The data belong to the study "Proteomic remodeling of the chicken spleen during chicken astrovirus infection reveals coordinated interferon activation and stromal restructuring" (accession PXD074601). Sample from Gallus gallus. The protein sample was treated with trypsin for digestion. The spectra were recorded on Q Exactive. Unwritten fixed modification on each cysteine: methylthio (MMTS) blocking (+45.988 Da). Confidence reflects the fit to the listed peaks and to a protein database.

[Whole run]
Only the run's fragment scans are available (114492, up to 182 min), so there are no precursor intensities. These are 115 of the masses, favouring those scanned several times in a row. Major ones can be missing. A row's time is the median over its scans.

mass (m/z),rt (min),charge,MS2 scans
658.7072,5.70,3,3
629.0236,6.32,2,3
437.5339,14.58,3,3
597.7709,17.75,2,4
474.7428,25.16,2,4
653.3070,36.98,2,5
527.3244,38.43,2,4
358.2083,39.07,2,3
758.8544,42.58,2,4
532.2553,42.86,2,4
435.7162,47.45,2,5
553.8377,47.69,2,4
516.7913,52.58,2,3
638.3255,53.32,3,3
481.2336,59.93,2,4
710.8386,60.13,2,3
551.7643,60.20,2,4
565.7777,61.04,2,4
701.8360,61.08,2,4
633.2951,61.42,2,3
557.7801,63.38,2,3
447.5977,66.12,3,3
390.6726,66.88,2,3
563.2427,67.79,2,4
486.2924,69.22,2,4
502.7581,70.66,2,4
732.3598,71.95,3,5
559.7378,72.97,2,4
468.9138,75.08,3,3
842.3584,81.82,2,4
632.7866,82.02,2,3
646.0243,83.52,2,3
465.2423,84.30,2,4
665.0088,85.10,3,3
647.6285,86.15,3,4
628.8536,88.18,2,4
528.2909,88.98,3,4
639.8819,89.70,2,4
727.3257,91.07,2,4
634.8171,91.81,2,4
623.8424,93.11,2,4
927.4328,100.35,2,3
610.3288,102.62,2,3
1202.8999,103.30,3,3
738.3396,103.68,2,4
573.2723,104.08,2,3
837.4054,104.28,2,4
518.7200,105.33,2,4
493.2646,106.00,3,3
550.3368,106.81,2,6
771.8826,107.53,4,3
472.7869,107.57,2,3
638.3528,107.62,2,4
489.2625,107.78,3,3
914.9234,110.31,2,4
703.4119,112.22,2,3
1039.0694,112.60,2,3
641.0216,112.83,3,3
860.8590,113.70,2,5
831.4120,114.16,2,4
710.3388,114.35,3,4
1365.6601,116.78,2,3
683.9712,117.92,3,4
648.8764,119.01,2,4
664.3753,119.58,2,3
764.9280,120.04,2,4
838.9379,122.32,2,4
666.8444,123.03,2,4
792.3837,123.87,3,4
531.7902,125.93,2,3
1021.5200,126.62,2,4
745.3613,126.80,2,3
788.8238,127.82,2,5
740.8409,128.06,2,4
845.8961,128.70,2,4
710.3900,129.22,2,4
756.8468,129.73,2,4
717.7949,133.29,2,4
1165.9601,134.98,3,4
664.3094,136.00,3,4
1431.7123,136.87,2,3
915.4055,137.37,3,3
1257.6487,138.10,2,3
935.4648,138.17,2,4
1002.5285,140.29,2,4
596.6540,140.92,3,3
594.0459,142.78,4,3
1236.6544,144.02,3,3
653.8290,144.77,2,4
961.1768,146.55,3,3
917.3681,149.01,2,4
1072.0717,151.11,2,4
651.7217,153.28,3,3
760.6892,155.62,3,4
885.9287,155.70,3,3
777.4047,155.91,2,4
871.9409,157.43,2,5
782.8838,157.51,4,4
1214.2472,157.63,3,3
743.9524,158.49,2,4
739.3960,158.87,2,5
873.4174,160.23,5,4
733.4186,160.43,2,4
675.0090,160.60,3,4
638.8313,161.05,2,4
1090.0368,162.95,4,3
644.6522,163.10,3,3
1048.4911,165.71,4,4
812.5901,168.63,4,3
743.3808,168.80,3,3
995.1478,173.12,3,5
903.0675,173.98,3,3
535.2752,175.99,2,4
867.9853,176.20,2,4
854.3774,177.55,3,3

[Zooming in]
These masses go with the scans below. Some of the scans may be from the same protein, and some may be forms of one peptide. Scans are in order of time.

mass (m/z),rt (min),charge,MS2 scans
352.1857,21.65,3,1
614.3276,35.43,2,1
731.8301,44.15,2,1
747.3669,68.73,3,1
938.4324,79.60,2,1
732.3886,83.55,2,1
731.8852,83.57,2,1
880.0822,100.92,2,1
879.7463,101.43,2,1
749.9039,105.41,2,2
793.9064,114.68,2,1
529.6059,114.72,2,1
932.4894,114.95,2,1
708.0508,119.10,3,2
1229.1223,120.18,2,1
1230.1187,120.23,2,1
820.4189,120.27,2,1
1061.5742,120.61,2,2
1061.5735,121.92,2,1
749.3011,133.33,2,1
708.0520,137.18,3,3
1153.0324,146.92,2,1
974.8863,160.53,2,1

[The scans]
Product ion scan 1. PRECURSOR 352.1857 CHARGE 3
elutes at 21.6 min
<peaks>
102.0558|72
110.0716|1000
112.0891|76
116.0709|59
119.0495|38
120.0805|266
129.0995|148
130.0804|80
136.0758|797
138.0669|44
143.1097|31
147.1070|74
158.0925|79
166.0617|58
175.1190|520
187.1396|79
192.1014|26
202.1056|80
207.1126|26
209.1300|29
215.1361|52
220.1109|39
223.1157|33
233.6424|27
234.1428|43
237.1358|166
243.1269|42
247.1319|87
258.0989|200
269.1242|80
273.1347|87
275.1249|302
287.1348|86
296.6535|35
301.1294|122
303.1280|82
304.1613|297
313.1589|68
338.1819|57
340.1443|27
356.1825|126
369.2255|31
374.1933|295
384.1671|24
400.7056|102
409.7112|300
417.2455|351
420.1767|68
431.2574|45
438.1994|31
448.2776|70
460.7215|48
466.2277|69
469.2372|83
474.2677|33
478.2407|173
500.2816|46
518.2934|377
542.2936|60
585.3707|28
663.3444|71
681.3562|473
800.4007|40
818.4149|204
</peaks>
Call: VHHYTIER (confidence 0.99)
Peak identities:
* 110.0716 = Imm-H
* 136.0758 = Imm-Y
* 175.1190 = y1
* 681.3562 = y5
* 518.2934 = y4
* 417.2455 = y3
* 275.1249 = HH internal
* 409.7112 = y6 2+
* 304.1613 = y2
* 374.1933 = b3
* 818.4149 = y6
* 478.2407 = y7 2+
* 237.1358 = b2
* 356.1825 = b3-H2O
* 301.1294 = HY internal
* 400.7056 = y6-H2O 2+
* 247.1319 = HH-CO internal
* 273.1347 = HY-CO internal
* 287.1348 = y2-NH3
* 469.2372 = y7-H2O 2+
* 158.0925 = y1-NH3
* 102.0558 = Imm-E
* 663.3444 = y5-H2O
* 500.2816 = y4-H2O
* 800.4007 = y6-H2O

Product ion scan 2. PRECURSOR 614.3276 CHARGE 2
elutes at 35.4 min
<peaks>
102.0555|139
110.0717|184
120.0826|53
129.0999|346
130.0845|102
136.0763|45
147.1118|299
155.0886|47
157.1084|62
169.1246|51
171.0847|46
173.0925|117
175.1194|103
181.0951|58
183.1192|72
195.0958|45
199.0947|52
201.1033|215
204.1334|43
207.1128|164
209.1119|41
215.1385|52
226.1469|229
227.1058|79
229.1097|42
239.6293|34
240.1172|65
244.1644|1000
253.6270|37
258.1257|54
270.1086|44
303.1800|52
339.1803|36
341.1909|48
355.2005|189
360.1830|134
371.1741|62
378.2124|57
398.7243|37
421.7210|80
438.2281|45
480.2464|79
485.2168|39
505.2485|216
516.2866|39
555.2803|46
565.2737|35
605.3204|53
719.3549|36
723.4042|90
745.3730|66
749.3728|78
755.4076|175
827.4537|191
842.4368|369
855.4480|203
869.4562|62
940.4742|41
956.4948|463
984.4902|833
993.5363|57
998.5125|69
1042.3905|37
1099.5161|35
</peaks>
Call: SFNRPPGVEPK (confidence 0.99)
Peak identities:
* 244.1644 = y2
* 984.4902 = b9
* 956.4948 = a9
* 129.0999 = y1-H2O
* 147.1118 = y1
* 505.2485 = b4
* 855.4480 = b8
* 827.4537 = a8
* 355.2005 = y3-H2O
* 207.1128 = a2
* 102.0555 = Imm-E
* 130.0845 = y1-NH3
* 723.4042 = y7
* 480.2464 = PPGVE internal
* 993.5363 = y9
* 120.0826 = Imm-F
* 605.3204 = prec-H2O 2+

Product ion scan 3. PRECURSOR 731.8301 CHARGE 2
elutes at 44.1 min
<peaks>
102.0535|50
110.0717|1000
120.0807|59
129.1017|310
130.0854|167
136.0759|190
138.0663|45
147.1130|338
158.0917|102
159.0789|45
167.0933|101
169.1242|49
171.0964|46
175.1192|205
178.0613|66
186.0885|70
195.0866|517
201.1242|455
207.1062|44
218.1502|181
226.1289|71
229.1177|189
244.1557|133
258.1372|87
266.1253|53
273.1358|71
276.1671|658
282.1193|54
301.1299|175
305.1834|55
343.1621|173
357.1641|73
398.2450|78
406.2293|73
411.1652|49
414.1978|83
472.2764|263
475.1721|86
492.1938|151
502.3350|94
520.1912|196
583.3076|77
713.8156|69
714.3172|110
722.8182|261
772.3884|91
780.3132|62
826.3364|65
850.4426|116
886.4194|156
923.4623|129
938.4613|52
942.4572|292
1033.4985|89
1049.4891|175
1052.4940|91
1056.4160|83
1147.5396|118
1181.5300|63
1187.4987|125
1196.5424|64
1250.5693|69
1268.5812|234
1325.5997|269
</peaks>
Call: HGSESDNVVFDTR (confidence 0.99)
Peak identities:
* 110.0717 = Imm-H
* 276.1671 = y2
* 195.0866 = b2
* 1325.5997 = y12
* 722.8182 = prec-H2O 2+
* 1268.5812 = y11
* 175.1192 = y1
* 1187.4987 = b11
* 850.4426 = y7
* 158.0917 = y1-NH3
* 167.0933 = a2
* 1052.4940 = y9
* 1250.5693 = y11-H2O
* 826.3364 = b8
* 1181.5300 = y10
* 120.0807 = Imm-F
* 282.1193 = b3
* 411.1652 = b4

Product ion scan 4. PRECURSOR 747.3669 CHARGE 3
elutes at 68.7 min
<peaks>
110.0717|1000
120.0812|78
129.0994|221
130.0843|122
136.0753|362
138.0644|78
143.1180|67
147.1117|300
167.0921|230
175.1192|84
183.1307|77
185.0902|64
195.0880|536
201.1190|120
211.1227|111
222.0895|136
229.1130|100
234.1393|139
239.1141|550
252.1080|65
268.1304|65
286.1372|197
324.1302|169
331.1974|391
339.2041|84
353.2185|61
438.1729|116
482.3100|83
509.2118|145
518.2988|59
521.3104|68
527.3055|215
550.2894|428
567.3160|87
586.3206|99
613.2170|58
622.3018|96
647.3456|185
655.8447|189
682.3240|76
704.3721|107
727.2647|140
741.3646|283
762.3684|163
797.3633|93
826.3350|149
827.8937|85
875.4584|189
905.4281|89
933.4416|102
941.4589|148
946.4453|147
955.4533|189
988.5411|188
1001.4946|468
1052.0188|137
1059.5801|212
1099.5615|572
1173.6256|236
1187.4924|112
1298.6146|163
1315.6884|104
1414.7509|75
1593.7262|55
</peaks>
Against scan 3, this peptide measures about 777.43 Da heavier. The peaks in common include that scan's b2, b8 and b11.
Call: HGSESDNVVFDTRPLPGTPSK (confidence 0.98)
Peak identities:
* 110.0717 = Imm-H
* 195.0880 = b2
* 331.1974 = y3
* 147.1117 = y1
* 741.3646 = prec-H2O 3+
* 167.0921 = a2
* 527.3055 = y10 2+
* 286.1372 = TPS internal
* 955.4533 = b18 2+
* 826.3350 = b8
* 946.4453 = b18-H2O 2+
* 727.2647 = b7
* 1052.0188 = y20 2+
* 130.0843 = y1-NH3
* 1187.4924 = b11
* 1315.6884 = y12
* 586.3206 = y6
* 827.8937 = b15 2+
* 120.0812 = Imm-F
* 1414.7509 = y13
* 268.1304 = TPS-H2O internal
* 518.2988 = y10-H2O 2+
* 613.2170 = b6

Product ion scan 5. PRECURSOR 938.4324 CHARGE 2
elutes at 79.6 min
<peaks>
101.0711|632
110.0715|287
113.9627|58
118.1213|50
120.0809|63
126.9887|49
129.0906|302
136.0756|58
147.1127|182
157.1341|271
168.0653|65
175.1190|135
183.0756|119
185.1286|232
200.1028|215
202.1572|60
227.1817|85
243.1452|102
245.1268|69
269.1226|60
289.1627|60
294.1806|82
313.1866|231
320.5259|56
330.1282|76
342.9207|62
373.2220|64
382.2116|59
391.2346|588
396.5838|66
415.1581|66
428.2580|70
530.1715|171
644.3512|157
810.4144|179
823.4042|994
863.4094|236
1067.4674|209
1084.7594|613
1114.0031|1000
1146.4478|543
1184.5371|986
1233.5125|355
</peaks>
Call: none found

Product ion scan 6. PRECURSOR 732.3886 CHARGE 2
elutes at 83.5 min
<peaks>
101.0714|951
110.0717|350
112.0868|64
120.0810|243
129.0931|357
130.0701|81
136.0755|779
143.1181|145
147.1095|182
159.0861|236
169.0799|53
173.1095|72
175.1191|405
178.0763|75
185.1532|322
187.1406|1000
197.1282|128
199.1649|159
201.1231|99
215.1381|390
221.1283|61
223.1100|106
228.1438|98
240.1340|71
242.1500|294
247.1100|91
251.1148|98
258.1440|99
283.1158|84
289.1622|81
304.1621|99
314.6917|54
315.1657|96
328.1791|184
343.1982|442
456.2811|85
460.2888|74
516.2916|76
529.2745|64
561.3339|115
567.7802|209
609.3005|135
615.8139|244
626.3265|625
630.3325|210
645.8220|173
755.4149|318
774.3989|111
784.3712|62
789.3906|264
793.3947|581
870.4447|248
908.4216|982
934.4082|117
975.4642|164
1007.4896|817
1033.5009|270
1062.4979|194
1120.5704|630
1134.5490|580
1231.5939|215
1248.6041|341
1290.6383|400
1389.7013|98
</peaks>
Call: TLQLVDYNNINR via the M+1 peak (confidence 0.99)
Peak identities:
* 908.4216 = y7
* 101.0714 = Imm-Q
* 1007.4896 = y8
* 136.0755 = Imm-Y
* 1120.5704 = y9
* 793.3947 = y6
* 343.1982 = b3
* 175.1191 = y1
* 215.1381 = b2
* 242.1500 = LQ internal
* 615.8139 = y10-H2O 2+
* 1231.5939 = y10-NH3
* 630.3325 = y5
* 197.1282 = b2-H2O
* 456.2811 = b4
* 289.1622 = y2
* 516.2916 = y4
* 112.0868 = Imm-R-NH3

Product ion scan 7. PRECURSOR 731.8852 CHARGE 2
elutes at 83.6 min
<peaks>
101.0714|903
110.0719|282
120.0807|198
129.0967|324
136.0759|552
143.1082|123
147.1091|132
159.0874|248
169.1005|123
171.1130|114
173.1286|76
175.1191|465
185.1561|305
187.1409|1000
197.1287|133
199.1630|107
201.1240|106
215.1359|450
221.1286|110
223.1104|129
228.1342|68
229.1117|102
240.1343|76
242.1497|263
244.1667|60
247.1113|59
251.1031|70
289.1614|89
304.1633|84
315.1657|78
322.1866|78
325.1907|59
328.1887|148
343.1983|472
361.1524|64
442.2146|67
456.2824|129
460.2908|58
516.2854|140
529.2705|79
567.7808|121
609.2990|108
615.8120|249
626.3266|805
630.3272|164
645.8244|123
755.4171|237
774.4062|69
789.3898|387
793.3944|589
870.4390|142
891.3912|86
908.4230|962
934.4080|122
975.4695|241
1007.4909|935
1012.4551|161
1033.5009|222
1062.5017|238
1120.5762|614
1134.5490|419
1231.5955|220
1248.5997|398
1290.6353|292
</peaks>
Call: TLQLVDYNNINR (confidence 0.99)
Peak identities:
* 908.4230 = y7
* 1007.4909 = y8
* 101.0714 = Imm-Q
* 1120.5762 = y9
* 793.3944 = y6
* 136.0759 = Imm-Y
* 343.1983 = b3
* 175.1191 = y1
* 215.1359 = b2
* 242.1497 = LQ internal
* 615.8120 = y10-H2O 2+
* 630.3272 = y5
* 516.2854 = y4
* 197.1287 = b2-H2O
* 456.2824 = b4
* 289.1614 = y2
* 891.3912 = y7-NH3
* 228.1342 = NI internal
* 325.1907 = b3-H2O
Looks chimeric with: VLDASWYPPQER (2+), giving y2 304.1633, b3 328.1887, y4 529.2705, y5 626.3266, y6 789.3898, y7 975.4695, y8 1062.5017

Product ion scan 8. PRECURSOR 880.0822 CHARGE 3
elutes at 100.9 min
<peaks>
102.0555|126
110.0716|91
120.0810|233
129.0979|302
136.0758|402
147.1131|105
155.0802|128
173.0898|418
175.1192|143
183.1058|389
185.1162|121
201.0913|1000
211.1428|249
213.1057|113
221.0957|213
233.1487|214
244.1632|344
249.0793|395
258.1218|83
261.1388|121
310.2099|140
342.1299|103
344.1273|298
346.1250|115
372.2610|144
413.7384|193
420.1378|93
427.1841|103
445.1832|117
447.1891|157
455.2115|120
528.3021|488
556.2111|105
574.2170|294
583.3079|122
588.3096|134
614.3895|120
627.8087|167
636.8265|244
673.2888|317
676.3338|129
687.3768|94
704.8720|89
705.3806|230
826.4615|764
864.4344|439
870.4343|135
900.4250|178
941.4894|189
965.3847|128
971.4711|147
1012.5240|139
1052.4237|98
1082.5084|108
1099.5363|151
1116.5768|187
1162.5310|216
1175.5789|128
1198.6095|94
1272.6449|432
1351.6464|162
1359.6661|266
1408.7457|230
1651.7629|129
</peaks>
Call: EALPMDTEVYESPYADPDEIKPK via the M+1 peak (confidence 0.99)
Peak identities:
* 826.4615 = y7
* 1272.6449 = y11
* 173.0898 = a2
* 136.0758 = Imm-Y
* 244.1632 = y2
* 344.1273 = PMD internal
* 574.2170 = PMDTE internal
* 1359.6661 = y12
* 636.8265 = y11 2+
* 1162.5310 = y20 2+
* 413.7384 = y7 2+
* 941.4894 = y8
* 447.1891 = PYAD internal
* 372.2610 = y3
* 1012.5240 = y9
* 588.3096 = y10 2+
* 1651.7629 = y14
* 1175.5789 = y10
* 102.0555 = a1
* 583.3079 = PDEIK internal
* 614.3895 = y5
* 455.2115 = PDEI internal
* 346.1250 = DTE internal
* 147.1131 = y1
* 342.1299 = PDE internal

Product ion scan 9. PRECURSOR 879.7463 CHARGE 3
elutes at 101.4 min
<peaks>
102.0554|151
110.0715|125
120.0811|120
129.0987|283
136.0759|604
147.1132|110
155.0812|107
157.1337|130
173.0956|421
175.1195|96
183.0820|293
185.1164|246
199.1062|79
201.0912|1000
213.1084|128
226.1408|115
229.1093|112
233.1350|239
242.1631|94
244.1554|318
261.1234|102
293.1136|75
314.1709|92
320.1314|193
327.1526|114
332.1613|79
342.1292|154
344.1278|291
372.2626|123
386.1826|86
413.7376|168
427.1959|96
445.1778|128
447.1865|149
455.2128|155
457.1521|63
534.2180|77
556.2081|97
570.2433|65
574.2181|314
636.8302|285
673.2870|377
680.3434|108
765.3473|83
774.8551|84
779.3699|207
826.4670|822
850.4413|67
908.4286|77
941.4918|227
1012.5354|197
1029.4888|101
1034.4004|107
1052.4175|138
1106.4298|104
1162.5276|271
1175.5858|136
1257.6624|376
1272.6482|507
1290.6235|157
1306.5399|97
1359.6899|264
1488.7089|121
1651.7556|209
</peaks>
Call: EALPMDTEVYESPYADPDEIKPK (confidence 0.99)
Peak identities:
* 826.4670 = y7
* 136.0759 = Imm-Y
* 1272.6482 = y11
* 673.2870 = PMDTEV internal
* 574.2181 = PMDTE internal
* 344.1278 = PMD internal
* 636.8302 = y11 2+
* 1162.5276 = y20 2+
* 1359.6899 = y12
* 941.4918 = y8
* 1651.7556 = y14
* 1012.5354 = y9
* 413.7376 = y7 2+
* 455.2128 = PDEI internal
* 342.1292 = PDE internal
* 102.0554 = a1
* 447.1865 = PYAD internal
* 1175.5858 = y10
* 445.1778 = PMDT internal
* 372.2626 = y3
* 1488.7089 = y13
* 147.1132 = y1
* 680.3434 = y12 2+
* 314.1709 = b3
* 332.1613 = PYA internal

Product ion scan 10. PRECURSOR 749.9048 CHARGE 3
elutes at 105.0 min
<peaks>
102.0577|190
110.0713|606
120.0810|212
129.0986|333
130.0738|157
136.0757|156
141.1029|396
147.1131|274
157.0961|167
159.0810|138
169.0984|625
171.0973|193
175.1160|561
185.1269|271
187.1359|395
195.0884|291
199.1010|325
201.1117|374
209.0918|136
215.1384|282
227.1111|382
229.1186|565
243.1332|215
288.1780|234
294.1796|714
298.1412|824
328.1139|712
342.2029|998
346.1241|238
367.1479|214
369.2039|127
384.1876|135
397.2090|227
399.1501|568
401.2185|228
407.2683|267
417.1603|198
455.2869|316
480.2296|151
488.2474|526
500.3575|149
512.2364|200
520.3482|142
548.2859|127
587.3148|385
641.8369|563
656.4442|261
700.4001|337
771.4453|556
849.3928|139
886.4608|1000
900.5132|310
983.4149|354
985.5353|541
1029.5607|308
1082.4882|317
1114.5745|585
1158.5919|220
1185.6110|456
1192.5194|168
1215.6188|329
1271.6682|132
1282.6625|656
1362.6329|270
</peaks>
Call: unknown

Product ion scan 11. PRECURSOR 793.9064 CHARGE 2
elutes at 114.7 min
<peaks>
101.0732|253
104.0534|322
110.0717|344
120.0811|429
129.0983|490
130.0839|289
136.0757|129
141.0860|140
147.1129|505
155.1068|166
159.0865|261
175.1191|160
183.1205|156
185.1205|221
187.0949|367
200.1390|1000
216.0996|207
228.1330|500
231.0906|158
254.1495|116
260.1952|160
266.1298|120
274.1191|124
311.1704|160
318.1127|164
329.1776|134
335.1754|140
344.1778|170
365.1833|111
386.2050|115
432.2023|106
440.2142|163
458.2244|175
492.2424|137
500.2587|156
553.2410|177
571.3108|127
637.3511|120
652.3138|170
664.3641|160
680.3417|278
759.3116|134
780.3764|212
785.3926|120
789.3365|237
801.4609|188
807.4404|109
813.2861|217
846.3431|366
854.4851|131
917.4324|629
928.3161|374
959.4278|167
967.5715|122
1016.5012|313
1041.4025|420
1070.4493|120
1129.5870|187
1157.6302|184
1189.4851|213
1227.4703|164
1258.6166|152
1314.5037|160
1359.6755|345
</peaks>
Call: NITELVHQVSMGMK (confidence 0.99)
Peak identities:
* 200.1390 = a2
* 917.4324 = y8
* 147.1129 = y1
* 228.1330 = b2
* 1359.6755 = y12
* 110.0717 = Imm-H
* 104.0534 = Imm-M
* 1016.5012 = y9
* 130.0839 = y1-NH3
* 680.3417 = y12 2+
* 780.3764 = y7
* 1129.5870 = y10
* 553.2410 = y5
* 458.2244 = b4
* 652.3138 = y6
* 440.2142 = b4-H2O
* 311.1704 = b3-H2O
* 1258.6166 = y11
* 335.1754 = y3
* 329.1776 = b3
* 571.3108 = b5
* 785.3926 = prec-NH3 2+
* 807.4404 = b7

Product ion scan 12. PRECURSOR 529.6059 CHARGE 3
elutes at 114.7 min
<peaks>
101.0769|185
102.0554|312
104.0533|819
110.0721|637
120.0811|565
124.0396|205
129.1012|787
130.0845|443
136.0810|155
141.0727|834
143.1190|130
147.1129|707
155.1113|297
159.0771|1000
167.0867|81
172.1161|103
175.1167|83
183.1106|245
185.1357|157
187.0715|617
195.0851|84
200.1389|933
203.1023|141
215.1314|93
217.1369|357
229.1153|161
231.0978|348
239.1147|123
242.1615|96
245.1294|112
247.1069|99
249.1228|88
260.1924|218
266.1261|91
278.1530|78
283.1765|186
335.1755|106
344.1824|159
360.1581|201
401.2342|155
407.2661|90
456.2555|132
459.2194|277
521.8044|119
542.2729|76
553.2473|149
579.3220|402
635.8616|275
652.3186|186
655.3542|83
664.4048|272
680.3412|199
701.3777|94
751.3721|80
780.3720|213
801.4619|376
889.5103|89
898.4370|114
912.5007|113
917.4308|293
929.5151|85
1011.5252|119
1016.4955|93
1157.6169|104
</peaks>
The same neutral mass as scan 11, at another charge and at about the same time. Shared peaks include scan 11's y1, y3, y5, y6, y7, y8, y9 and y12 2+.
Call: NITELVHQVSMGMK (confidence 0.99)
Peak identities:
* 200.1389 = a2
* 104.0533 = Imm-M
* 129.1012 = y1-H2O
* 147.1129 = y1
* 110.0721 = Imm-H
* 130.0845 = y1-NH3
* 102.0554 = Imm-E
* 917.4308 = y8
* 459.2194 = y8 2+
* 780.3720 = y7
* 680.3412 = y12 2+
* 652.3186 = y6
* 344.1824 = ITE internal
* 553.2473 = y5
* 335.1755 = y3
* 1016.4955 = y9
* 278.1530 = y2

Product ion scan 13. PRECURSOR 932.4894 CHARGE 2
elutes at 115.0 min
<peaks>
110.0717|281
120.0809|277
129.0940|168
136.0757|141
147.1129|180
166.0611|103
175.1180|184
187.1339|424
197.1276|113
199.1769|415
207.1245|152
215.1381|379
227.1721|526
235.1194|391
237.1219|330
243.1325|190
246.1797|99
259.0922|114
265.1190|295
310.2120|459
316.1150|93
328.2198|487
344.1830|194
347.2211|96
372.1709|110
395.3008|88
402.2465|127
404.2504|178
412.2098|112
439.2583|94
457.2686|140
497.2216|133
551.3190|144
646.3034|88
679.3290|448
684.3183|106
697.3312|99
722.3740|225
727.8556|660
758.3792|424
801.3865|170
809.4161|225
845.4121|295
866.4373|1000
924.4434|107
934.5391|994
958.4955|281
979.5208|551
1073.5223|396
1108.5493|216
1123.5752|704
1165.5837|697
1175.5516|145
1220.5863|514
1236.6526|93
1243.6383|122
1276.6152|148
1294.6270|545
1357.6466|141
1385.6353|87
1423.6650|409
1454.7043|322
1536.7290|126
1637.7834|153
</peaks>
Call: LLTLEEGELGSGNFGTVK (confidence 0.99)
Peak identities:
* 866.4373 = y9
* 1165.5837 = y12
* 979.5208 = y10
* 1294.6270 = y13
* 227.1721 = b2
* 328.2198 = b3
* 310.2120 = b3-H2O
* 199.1769 = a2
* 1423.6650 = y14
* 120.0809 = Imm-F
* 809.4161 = y8
* 722.3740 = y7
* 1108.5493 = y11
* 344.1830 = TLE internal
* 147.1129 = y1
* 404.2504 = y4
* 1637.7834 = y16
* 1276.6152 = y13-H2O
* 551.3190 = y5
* 1536.7290 = y15
* 246.1797 = y2
* 316.1150 = EEG internal

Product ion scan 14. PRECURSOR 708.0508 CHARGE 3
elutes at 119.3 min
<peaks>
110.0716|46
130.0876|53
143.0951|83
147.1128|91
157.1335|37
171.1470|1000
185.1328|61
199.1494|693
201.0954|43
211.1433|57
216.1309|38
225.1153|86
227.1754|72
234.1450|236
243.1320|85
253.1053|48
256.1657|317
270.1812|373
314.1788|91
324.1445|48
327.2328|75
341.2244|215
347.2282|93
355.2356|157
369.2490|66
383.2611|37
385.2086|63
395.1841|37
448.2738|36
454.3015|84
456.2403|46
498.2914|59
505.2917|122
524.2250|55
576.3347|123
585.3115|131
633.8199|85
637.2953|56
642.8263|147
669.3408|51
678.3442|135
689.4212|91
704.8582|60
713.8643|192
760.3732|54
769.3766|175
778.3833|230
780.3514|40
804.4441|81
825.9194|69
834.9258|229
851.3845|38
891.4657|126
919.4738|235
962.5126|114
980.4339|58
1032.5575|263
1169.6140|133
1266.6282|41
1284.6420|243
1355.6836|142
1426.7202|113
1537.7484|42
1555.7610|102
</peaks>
Call: VVAALIEAANHIDDIAGTLSK via the M+1 peak (confidence 0.90)
Peak identities:
* 171.1470 = a2
* 270.1812 = b3
* 256.1657 = AAL internal
* 1032.5575 = y10
* 234.1450 = y2
* 919.4738 = y9
* 769.3766 = y15-NH3 2+
* 355.2356 = VAAL internal
* 1169.6140 = y11
* 585.3115 = y11 2+
* 576.3347 = y6
* 347.2282 = y3
* 689.4212 = y7
* 147.1128 = y1
* 633.8199 = y12-NH3 2+
* 243.1320 = IE internal
* 454.3015 = b5
* 804.4441 = y8
* 227.1754 = LI internal
* 825.9194 = y16-NH3 2+
* 369.2490 = AALI internal
* 385.2086 = IEAA internal
* 704.8582 = y14-NH3 2+
* 130.0876 = y1-NH3
* 669.3408 = y13-NH3 2+
* 110.0716 = Imm-H
* 1537.7484 = y15-NH3
* 1266.6282 = y12-NH3
* 216.1309 = y2-H2O
* 448.2738 = y4

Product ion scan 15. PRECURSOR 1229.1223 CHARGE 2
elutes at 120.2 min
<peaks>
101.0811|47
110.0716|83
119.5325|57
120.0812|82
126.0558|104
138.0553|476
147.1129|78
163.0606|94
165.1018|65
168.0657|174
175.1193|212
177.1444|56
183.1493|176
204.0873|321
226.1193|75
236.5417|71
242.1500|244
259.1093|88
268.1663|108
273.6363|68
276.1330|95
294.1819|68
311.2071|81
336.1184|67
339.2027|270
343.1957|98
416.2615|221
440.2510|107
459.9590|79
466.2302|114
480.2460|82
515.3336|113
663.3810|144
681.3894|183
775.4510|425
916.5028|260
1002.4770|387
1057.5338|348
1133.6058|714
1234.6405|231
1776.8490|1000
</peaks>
Call: LQTPIGAPSDDQTPFNPYVLQR (confidence 0.90)
Peak identities:
* 1776.8490 = y15
* 1133.6058 = y9
* 775.4510 = y6
* 339.2027 = PIGA internal
* 242.1500 = b2
* 1234.6405 = y10
* 416.2615 = y3
* 175.1193 = y1
* 681.3894 = b7
* 663.3810 = b7-H2O
* 515.3336 = y4
* 268.1663 = PIG internal
* 440.2510 = b4
* 343.1957 = b3
* 120.0812 = Imm-F
* 226.1193 = GAP internal

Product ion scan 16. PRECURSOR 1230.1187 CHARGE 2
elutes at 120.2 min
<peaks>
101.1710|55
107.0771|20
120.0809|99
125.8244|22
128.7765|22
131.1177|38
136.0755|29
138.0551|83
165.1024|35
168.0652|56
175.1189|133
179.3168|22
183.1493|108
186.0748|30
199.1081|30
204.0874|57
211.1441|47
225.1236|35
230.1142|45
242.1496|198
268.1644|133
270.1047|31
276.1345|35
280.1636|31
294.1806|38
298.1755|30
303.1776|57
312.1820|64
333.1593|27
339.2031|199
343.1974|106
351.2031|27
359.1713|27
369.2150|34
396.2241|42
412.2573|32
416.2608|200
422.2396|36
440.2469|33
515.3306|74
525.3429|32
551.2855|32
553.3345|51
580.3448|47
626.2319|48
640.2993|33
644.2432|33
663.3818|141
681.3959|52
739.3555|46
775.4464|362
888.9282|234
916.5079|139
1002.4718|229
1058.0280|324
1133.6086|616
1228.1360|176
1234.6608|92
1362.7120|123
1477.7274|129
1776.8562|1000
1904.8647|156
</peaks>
Call: LQTPIGAPSDDQTPFNPYVLQR via the M+2 peak (confidence 0.90)
Peak identities:
* 1776.8562 = y15
* 1133.6086 = y9
* 775.4464 = y6
* 1058.0280 = y19 2+
* 888.9282 = y15 2+
* 416.2608 = y3
* 339.2031 = PIGA internal
* 242.1496 = b2
* 663.3818 = b7-H2O
* 268.1644 = PIG internal
* 175.1189 = y1
* 1362.7120 = y11
* 183.1493 = PI-CO internal
* 343.1974 = b3
* 120.0809 = Imm-F
* 1234.6608 = y10
* 515.3306 = y4
* 303.1776 = y2
* 681.3959 = b7
* 553.3345 = b5
* 211.1441 = PI internal
* 230.1142 = QT internal
* 422.2396 = b4-H2O
* 225.1236 = b2-NH3
* 369.2150 = TPIG internal
* 440.2469 = b4
* 412.2573 = a4
* 525.3429 = a5
* 199.1081 = TP internal
* 136.0755 = Imm-Y
* 359.1713 = PFN internal

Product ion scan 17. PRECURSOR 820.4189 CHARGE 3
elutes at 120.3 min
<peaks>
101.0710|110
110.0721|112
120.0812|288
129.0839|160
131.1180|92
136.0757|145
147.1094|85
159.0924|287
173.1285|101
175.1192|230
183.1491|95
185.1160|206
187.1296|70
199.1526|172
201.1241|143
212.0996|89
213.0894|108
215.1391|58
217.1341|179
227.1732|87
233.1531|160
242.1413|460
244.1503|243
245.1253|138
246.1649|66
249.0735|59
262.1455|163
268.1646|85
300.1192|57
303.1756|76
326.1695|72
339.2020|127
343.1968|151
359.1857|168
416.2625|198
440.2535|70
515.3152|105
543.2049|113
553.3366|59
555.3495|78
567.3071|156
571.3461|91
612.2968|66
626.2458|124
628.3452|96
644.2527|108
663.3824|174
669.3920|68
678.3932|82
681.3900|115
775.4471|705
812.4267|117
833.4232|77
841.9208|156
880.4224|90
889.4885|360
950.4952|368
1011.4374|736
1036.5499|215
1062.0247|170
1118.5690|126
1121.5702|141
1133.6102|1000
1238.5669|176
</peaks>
Call: LQTPIGAPSDDQTPFNPYVLQR via the M+2 peak (confidence 0.98)
Peak identities:
* 1133.6102 = y9
* 775.4471 = y6
* 889.4885 = y7
* 120.0812 = Imm-F
* 175.1192 = y1
* 1036.5499 = y8
* 416.2625 = y3
* 663.3824 = b7-H2O
* 567.3071 = y9 2+
* 343.1968 = b3
* 136.0757 = Imm-Y
* 339.2020 = PIGA internal
* 681.3900 = b7
* 543.2049 = PSDDQ internal
* 101.0710 = Imm-Q
* 644.2527 = PSDDQT internal
* 880.4224 = y15-NH3 2+
* 268.1646 = PIG internal
* 678.3932 = y5
* 303.1756 = y2
* 326.1695 = b3-NH3
* 440.2535 = b4
* 553.3366 = b5
* 300.1192 = PSD internal

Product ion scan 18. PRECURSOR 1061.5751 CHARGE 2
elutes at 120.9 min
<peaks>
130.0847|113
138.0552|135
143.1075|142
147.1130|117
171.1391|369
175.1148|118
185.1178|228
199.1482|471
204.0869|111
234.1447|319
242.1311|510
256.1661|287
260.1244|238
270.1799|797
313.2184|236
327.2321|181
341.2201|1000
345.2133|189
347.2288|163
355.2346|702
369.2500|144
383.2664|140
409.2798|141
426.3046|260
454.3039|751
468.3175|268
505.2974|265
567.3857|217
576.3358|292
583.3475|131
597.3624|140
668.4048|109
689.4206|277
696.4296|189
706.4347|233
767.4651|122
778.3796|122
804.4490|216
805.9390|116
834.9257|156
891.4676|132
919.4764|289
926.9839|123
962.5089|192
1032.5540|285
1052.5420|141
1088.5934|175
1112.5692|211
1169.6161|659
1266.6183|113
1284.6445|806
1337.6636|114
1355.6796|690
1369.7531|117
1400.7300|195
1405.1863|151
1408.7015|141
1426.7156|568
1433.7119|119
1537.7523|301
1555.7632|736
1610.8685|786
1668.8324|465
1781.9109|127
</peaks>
Call: VVAALIEAANHIDDIAGTLSK via the M+1 peak (confidence 0.90)
Peak identities:
* 341.2201 = b4
* 270.1799 = b3
* 454.3039 = b5
* 355.2346 = VAAL internal
* 1169.6161 = y11
* 234.1447 = y2
* 1537.7523 = y15-NH3
* 576.3358 = y6
* 919.4764 = y9
* 256.1661 = AAL internal
* 1032.5540 = y10
* 689.4206 = y7
* 505.2974 = y5
* 426.3046 = a5
* 567.3857 = b6
* 804.4490 = y8
* 696.4296 = b7
* 347.2288 = y3
* 369.2500 = AALI internal
* 1408.7015 = y14-NH3
* 767.4651 = b8
* 147.1130 = y1
* 1337.6636 = y13-NH3
* 130.0847 = y1-NH3

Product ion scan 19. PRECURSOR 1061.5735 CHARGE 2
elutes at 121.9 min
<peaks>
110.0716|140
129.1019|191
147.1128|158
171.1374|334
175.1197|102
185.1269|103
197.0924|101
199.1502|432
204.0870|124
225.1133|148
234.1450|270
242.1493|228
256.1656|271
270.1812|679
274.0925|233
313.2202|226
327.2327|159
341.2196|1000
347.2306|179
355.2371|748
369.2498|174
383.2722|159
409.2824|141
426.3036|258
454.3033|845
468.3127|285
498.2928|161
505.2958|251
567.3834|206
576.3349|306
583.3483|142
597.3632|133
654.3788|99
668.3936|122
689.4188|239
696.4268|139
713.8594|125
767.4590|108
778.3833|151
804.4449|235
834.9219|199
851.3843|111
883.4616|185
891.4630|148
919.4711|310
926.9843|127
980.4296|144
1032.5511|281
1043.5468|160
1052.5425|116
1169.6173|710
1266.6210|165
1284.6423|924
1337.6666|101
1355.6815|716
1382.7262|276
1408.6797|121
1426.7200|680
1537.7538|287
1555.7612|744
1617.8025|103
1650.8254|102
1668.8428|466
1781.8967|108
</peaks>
Call: VVAALIEAANHIDDIAGTLSK via the M+1 peak (confidence 0.90)
Peak identities:
* 341.2196 = b4
* 454.3033 = b5
* 1169.6173 = y11
* 270.1812 = b3
* 919.4711 = y9
* 576.3349 = y6
* 1537.7538 = y15-NH3
* 1032.5511 = y10
* 256.1656 = AAL internal
* 234.1450 = y2
* 505.2958 = y5
* 689.4188 = y7
* 804.4449 = y8
* 242.1493 = VAA internal
* 567.3834 = b6
* 129.1019 = y1-H2O
* 347.2306 = y3
* 369.2498 = AALI internal
* 1266.6210 = y12-NH3
* 147.1128 = y1
* 110.0716 = Imm-H
* 696.4268 = b7
* 767.4590 = b8
* 1650.8254 = y16-NH3
* 1337.6666 = y13-NH3

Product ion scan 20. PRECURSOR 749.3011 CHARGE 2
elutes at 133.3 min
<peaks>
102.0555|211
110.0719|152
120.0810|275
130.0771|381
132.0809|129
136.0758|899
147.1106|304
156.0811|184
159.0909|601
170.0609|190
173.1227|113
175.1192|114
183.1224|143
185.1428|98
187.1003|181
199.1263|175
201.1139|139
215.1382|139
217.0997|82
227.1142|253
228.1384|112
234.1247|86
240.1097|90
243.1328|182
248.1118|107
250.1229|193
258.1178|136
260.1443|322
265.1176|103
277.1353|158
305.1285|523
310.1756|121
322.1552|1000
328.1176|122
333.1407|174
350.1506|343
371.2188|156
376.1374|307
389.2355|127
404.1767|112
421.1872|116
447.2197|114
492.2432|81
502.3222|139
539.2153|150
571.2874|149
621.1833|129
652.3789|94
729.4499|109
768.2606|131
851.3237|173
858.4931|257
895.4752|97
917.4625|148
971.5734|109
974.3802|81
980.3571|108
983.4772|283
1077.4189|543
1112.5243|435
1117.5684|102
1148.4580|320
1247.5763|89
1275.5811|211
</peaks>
Call: WYAPECMNFYK (confidence 0.99)
Peak identities:
* 322.1552 = a2
* 136.0758 = Imm-Y
* 159.0909 = Imm-W
* 1077.4189 = y8
* 350.1506 = b2
* 1148.4580 = y9
* 147.1106 = y1
* 120.0810 = Imm-F
* 102.0555 = Imm-E
* 851.3237 = y6
* 539.2153 = y8 2+
* 571.2874 = y4
* 621.1833 = PECMN internal
* 310.1756 = y2
* 421.1872 = b3
Looks chimeric with: VGERPISEDEYLEQVLELK (3+), giving y4 502.3222, b6 652.3789, y6 729.4499, y7 858.4931, y8 971.5734, b9 983.4772, b10 1112.5243, b11 1275.5811

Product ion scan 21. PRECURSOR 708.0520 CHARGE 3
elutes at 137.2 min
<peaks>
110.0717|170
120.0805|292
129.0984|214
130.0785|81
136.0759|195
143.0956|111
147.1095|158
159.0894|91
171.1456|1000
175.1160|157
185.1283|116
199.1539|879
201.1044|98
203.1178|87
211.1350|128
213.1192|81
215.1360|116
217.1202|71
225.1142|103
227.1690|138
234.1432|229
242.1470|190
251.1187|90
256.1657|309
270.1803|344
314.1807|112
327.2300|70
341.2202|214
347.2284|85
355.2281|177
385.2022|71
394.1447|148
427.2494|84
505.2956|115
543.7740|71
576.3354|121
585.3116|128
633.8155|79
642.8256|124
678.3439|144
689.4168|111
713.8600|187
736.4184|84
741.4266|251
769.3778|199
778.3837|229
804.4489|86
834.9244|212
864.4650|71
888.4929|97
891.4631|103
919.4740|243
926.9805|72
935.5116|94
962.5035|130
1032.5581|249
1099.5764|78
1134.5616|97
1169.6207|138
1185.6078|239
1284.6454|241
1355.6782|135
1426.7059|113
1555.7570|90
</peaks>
Call: VVAALIEAANHIDDIAGTLSK via the M+1 peak (confidence 0.90)
Peak identities:
* 270.1803 = b3
* 256.1657 = AAL internal
* 1032.5581 = y10
* 919.4740 = y9
* 234.1432 = y2
* 341.2202 = b4
* 769.3778 = y15-NH3 2+
* 110.0717 = Imm-H
* 1169.6207 = y11
* 585.3116 = y11 2+
* 576.3354 = y6
* 505.2956 = y5
* 689.4168 = y7
* 935.5116 = b10-NH3
* 804.4489 = y8
* 347.2284 = y3
* 633.8155 = y12-NH3 2+
* 217.1202 = y2-NH3

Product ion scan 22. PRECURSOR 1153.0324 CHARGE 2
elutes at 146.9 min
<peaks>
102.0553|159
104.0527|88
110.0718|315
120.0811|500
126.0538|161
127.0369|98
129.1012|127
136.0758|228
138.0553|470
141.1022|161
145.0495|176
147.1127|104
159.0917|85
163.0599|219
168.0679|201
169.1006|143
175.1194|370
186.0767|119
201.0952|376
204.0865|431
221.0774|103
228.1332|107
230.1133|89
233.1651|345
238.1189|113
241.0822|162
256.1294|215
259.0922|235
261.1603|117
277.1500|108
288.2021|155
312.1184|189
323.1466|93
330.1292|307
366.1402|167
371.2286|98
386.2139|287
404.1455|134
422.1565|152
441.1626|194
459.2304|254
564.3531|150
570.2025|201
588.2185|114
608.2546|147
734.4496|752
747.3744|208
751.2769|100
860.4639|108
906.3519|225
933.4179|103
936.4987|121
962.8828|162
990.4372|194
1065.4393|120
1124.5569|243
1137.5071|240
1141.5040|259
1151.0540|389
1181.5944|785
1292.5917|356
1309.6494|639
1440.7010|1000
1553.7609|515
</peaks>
Call: EEAEEYLMQGGMSDGLYLLR via the M+1 peak (confidence 0.99)
Peak identities:
* 1440.7010 = y13
* 1181.5944 = y11
* 734.4496 = y6
* 1309.6494 = y12
* 1553.7609 = y14
* 175.1194 = y1
* 330.1292 = b3
* 1124.5569 = y10
* 259.0922 = b2
* 136.0758 = Imm-Y
* 570.2025 = b5-H2O
* 441.1626 = b4-H2O
* 312.1184 = b3-H2O
* 241.0822 = b2-H2O
* 102.0553 = a1
* 288.2021 = y2
* 422.1565 = EEY internal
* 564.3531 = y4
* 404.1455 = EEY-H2O internal
* 936.4987 = y8
* 588.2185 = b5
* 751.2769 = b6
* 104.0527 = Imm-M

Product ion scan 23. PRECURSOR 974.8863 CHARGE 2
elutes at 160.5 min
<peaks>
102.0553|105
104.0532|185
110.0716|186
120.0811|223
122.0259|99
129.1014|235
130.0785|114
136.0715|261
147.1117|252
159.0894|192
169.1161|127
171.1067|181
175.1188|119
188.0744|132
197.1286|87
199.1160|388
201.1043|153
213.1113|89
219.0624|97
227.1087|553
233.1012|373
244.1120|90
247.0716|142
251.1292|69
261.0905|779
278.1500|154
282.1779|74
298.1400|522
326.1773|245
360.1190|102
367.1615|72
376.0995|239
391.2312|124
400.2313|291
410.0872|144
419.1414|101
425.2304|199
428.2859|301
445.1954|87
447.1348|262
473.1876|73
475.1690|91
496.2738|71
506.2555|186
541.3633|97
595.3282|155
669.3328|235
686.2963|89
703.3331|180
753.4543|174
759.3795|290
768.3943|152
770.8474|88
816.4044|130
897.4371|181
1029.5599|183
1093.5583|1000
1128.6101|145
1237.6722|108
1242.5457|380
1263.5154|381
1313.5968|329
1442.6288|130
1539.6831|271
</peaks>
Call: MECPEACPVEVYDLMK (confidence 0.99)
Peak identities:
* 1093.5583 = y9
* 261.0905 = b2
* 298.1400 = PEA internal
* 1242.5457 = y10
* 1313.5968 = y11
* 1539.6831 = y13
* 447.1348 = CPEA internal
* 147.1117 = y1
* 376.0995 = ECP internal
* 669.3328 = y5
* 129.1014 = y1-H2O
* 506.2555 = y4
* 104.0532 = Imm-M
* 897.4371 = y7
* 278.1500 = y2
* 768.3943 = y6
* 410.0872 = b3
* 1442.6288 = y12
* 391.2312 = y3
* 102.0553 = Imm-E
* 475.1690 = CPVE internal

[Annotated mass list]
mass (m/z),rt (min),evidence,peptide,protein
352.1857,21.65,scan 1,VHHYTIER,SYK
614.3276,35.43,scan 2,SFNRPPGVEPK,SYK
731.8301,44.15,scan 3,HGSESDNVVFDTR,SYK
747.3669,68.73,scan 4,HGSESDNVVFDTRPLPGTPSK,SYK
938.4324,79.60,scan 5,unlabelled,-
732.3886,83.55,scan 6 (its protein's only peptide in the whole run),TLQLVDYNNINR via the M+1 peak,EIF2AK2 (rests on one peptide)
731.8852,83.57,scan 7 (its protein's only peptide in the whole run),TLQLVDYNNINR,EIF2AK2 (rests on one peptide)
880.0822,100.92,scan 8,EALPMDTEVYESPYADPDEIKPK via the M+1 peak,SYK
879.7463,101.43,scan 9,EALPMDTEVYESPYADPDEIKPK,SYK
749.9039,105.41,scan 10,unlabelled,-
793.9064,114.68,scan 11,NITELVHQVSMGMK,SYK
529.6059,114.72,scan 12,NITELVHQVSMGMK,SYK
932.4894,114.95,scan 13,LLTLEEGELGSGNFGTVK,SYK
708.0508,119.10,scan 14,VVAALIEAANHIDDIAGTLSK via the M+1 peak,HBAA (or a close relative)
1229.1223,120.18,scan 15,LQTPIGAPSDDQTPFNPYVLQR,SYK
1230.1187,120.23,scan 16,LQTPIGAPSDDQTPFNPYVLQR via the M+2 peak,SYK
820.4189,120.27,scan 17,LQTPIGAPSDDQTPFNPYVLQR via the M+2 peak,SYK
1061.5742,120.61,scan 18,VVAALIEAANHIDDIAGTLSK via the M+1 peak,HBAA (or a close relative)
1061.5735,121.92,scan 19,VVAALIEAANHIDDIAGTLSK via the M+1 peak,HBAA (or a close relative)
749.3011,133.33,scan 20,WYAPECMNFYK,SYK
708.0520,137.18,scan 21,VVAALIEAANHIDDIAGTLSK via the M+1 peak,HBAA (or a close relative)
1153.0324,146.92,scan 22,EEAEEYLMQGGMSDGLYLLR via the M+1 peak,SYK
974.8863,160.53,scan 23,MECPEACPVEVYDLMK,SYK

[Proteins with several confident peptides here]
- Scans 1, 2, 3, 4, 8, 9, 11, 12, 13, 15, 16, 17, 20, 22 and 23: 11 peptides of Tyrosine-protein kinase SYK (SYK, F1N9Y5). These scans cover residues 22-41, 60-67, 105-115, 261-303, 317-339, 347-364, 448-461, 516-526 and 569-584 of its 613 residues.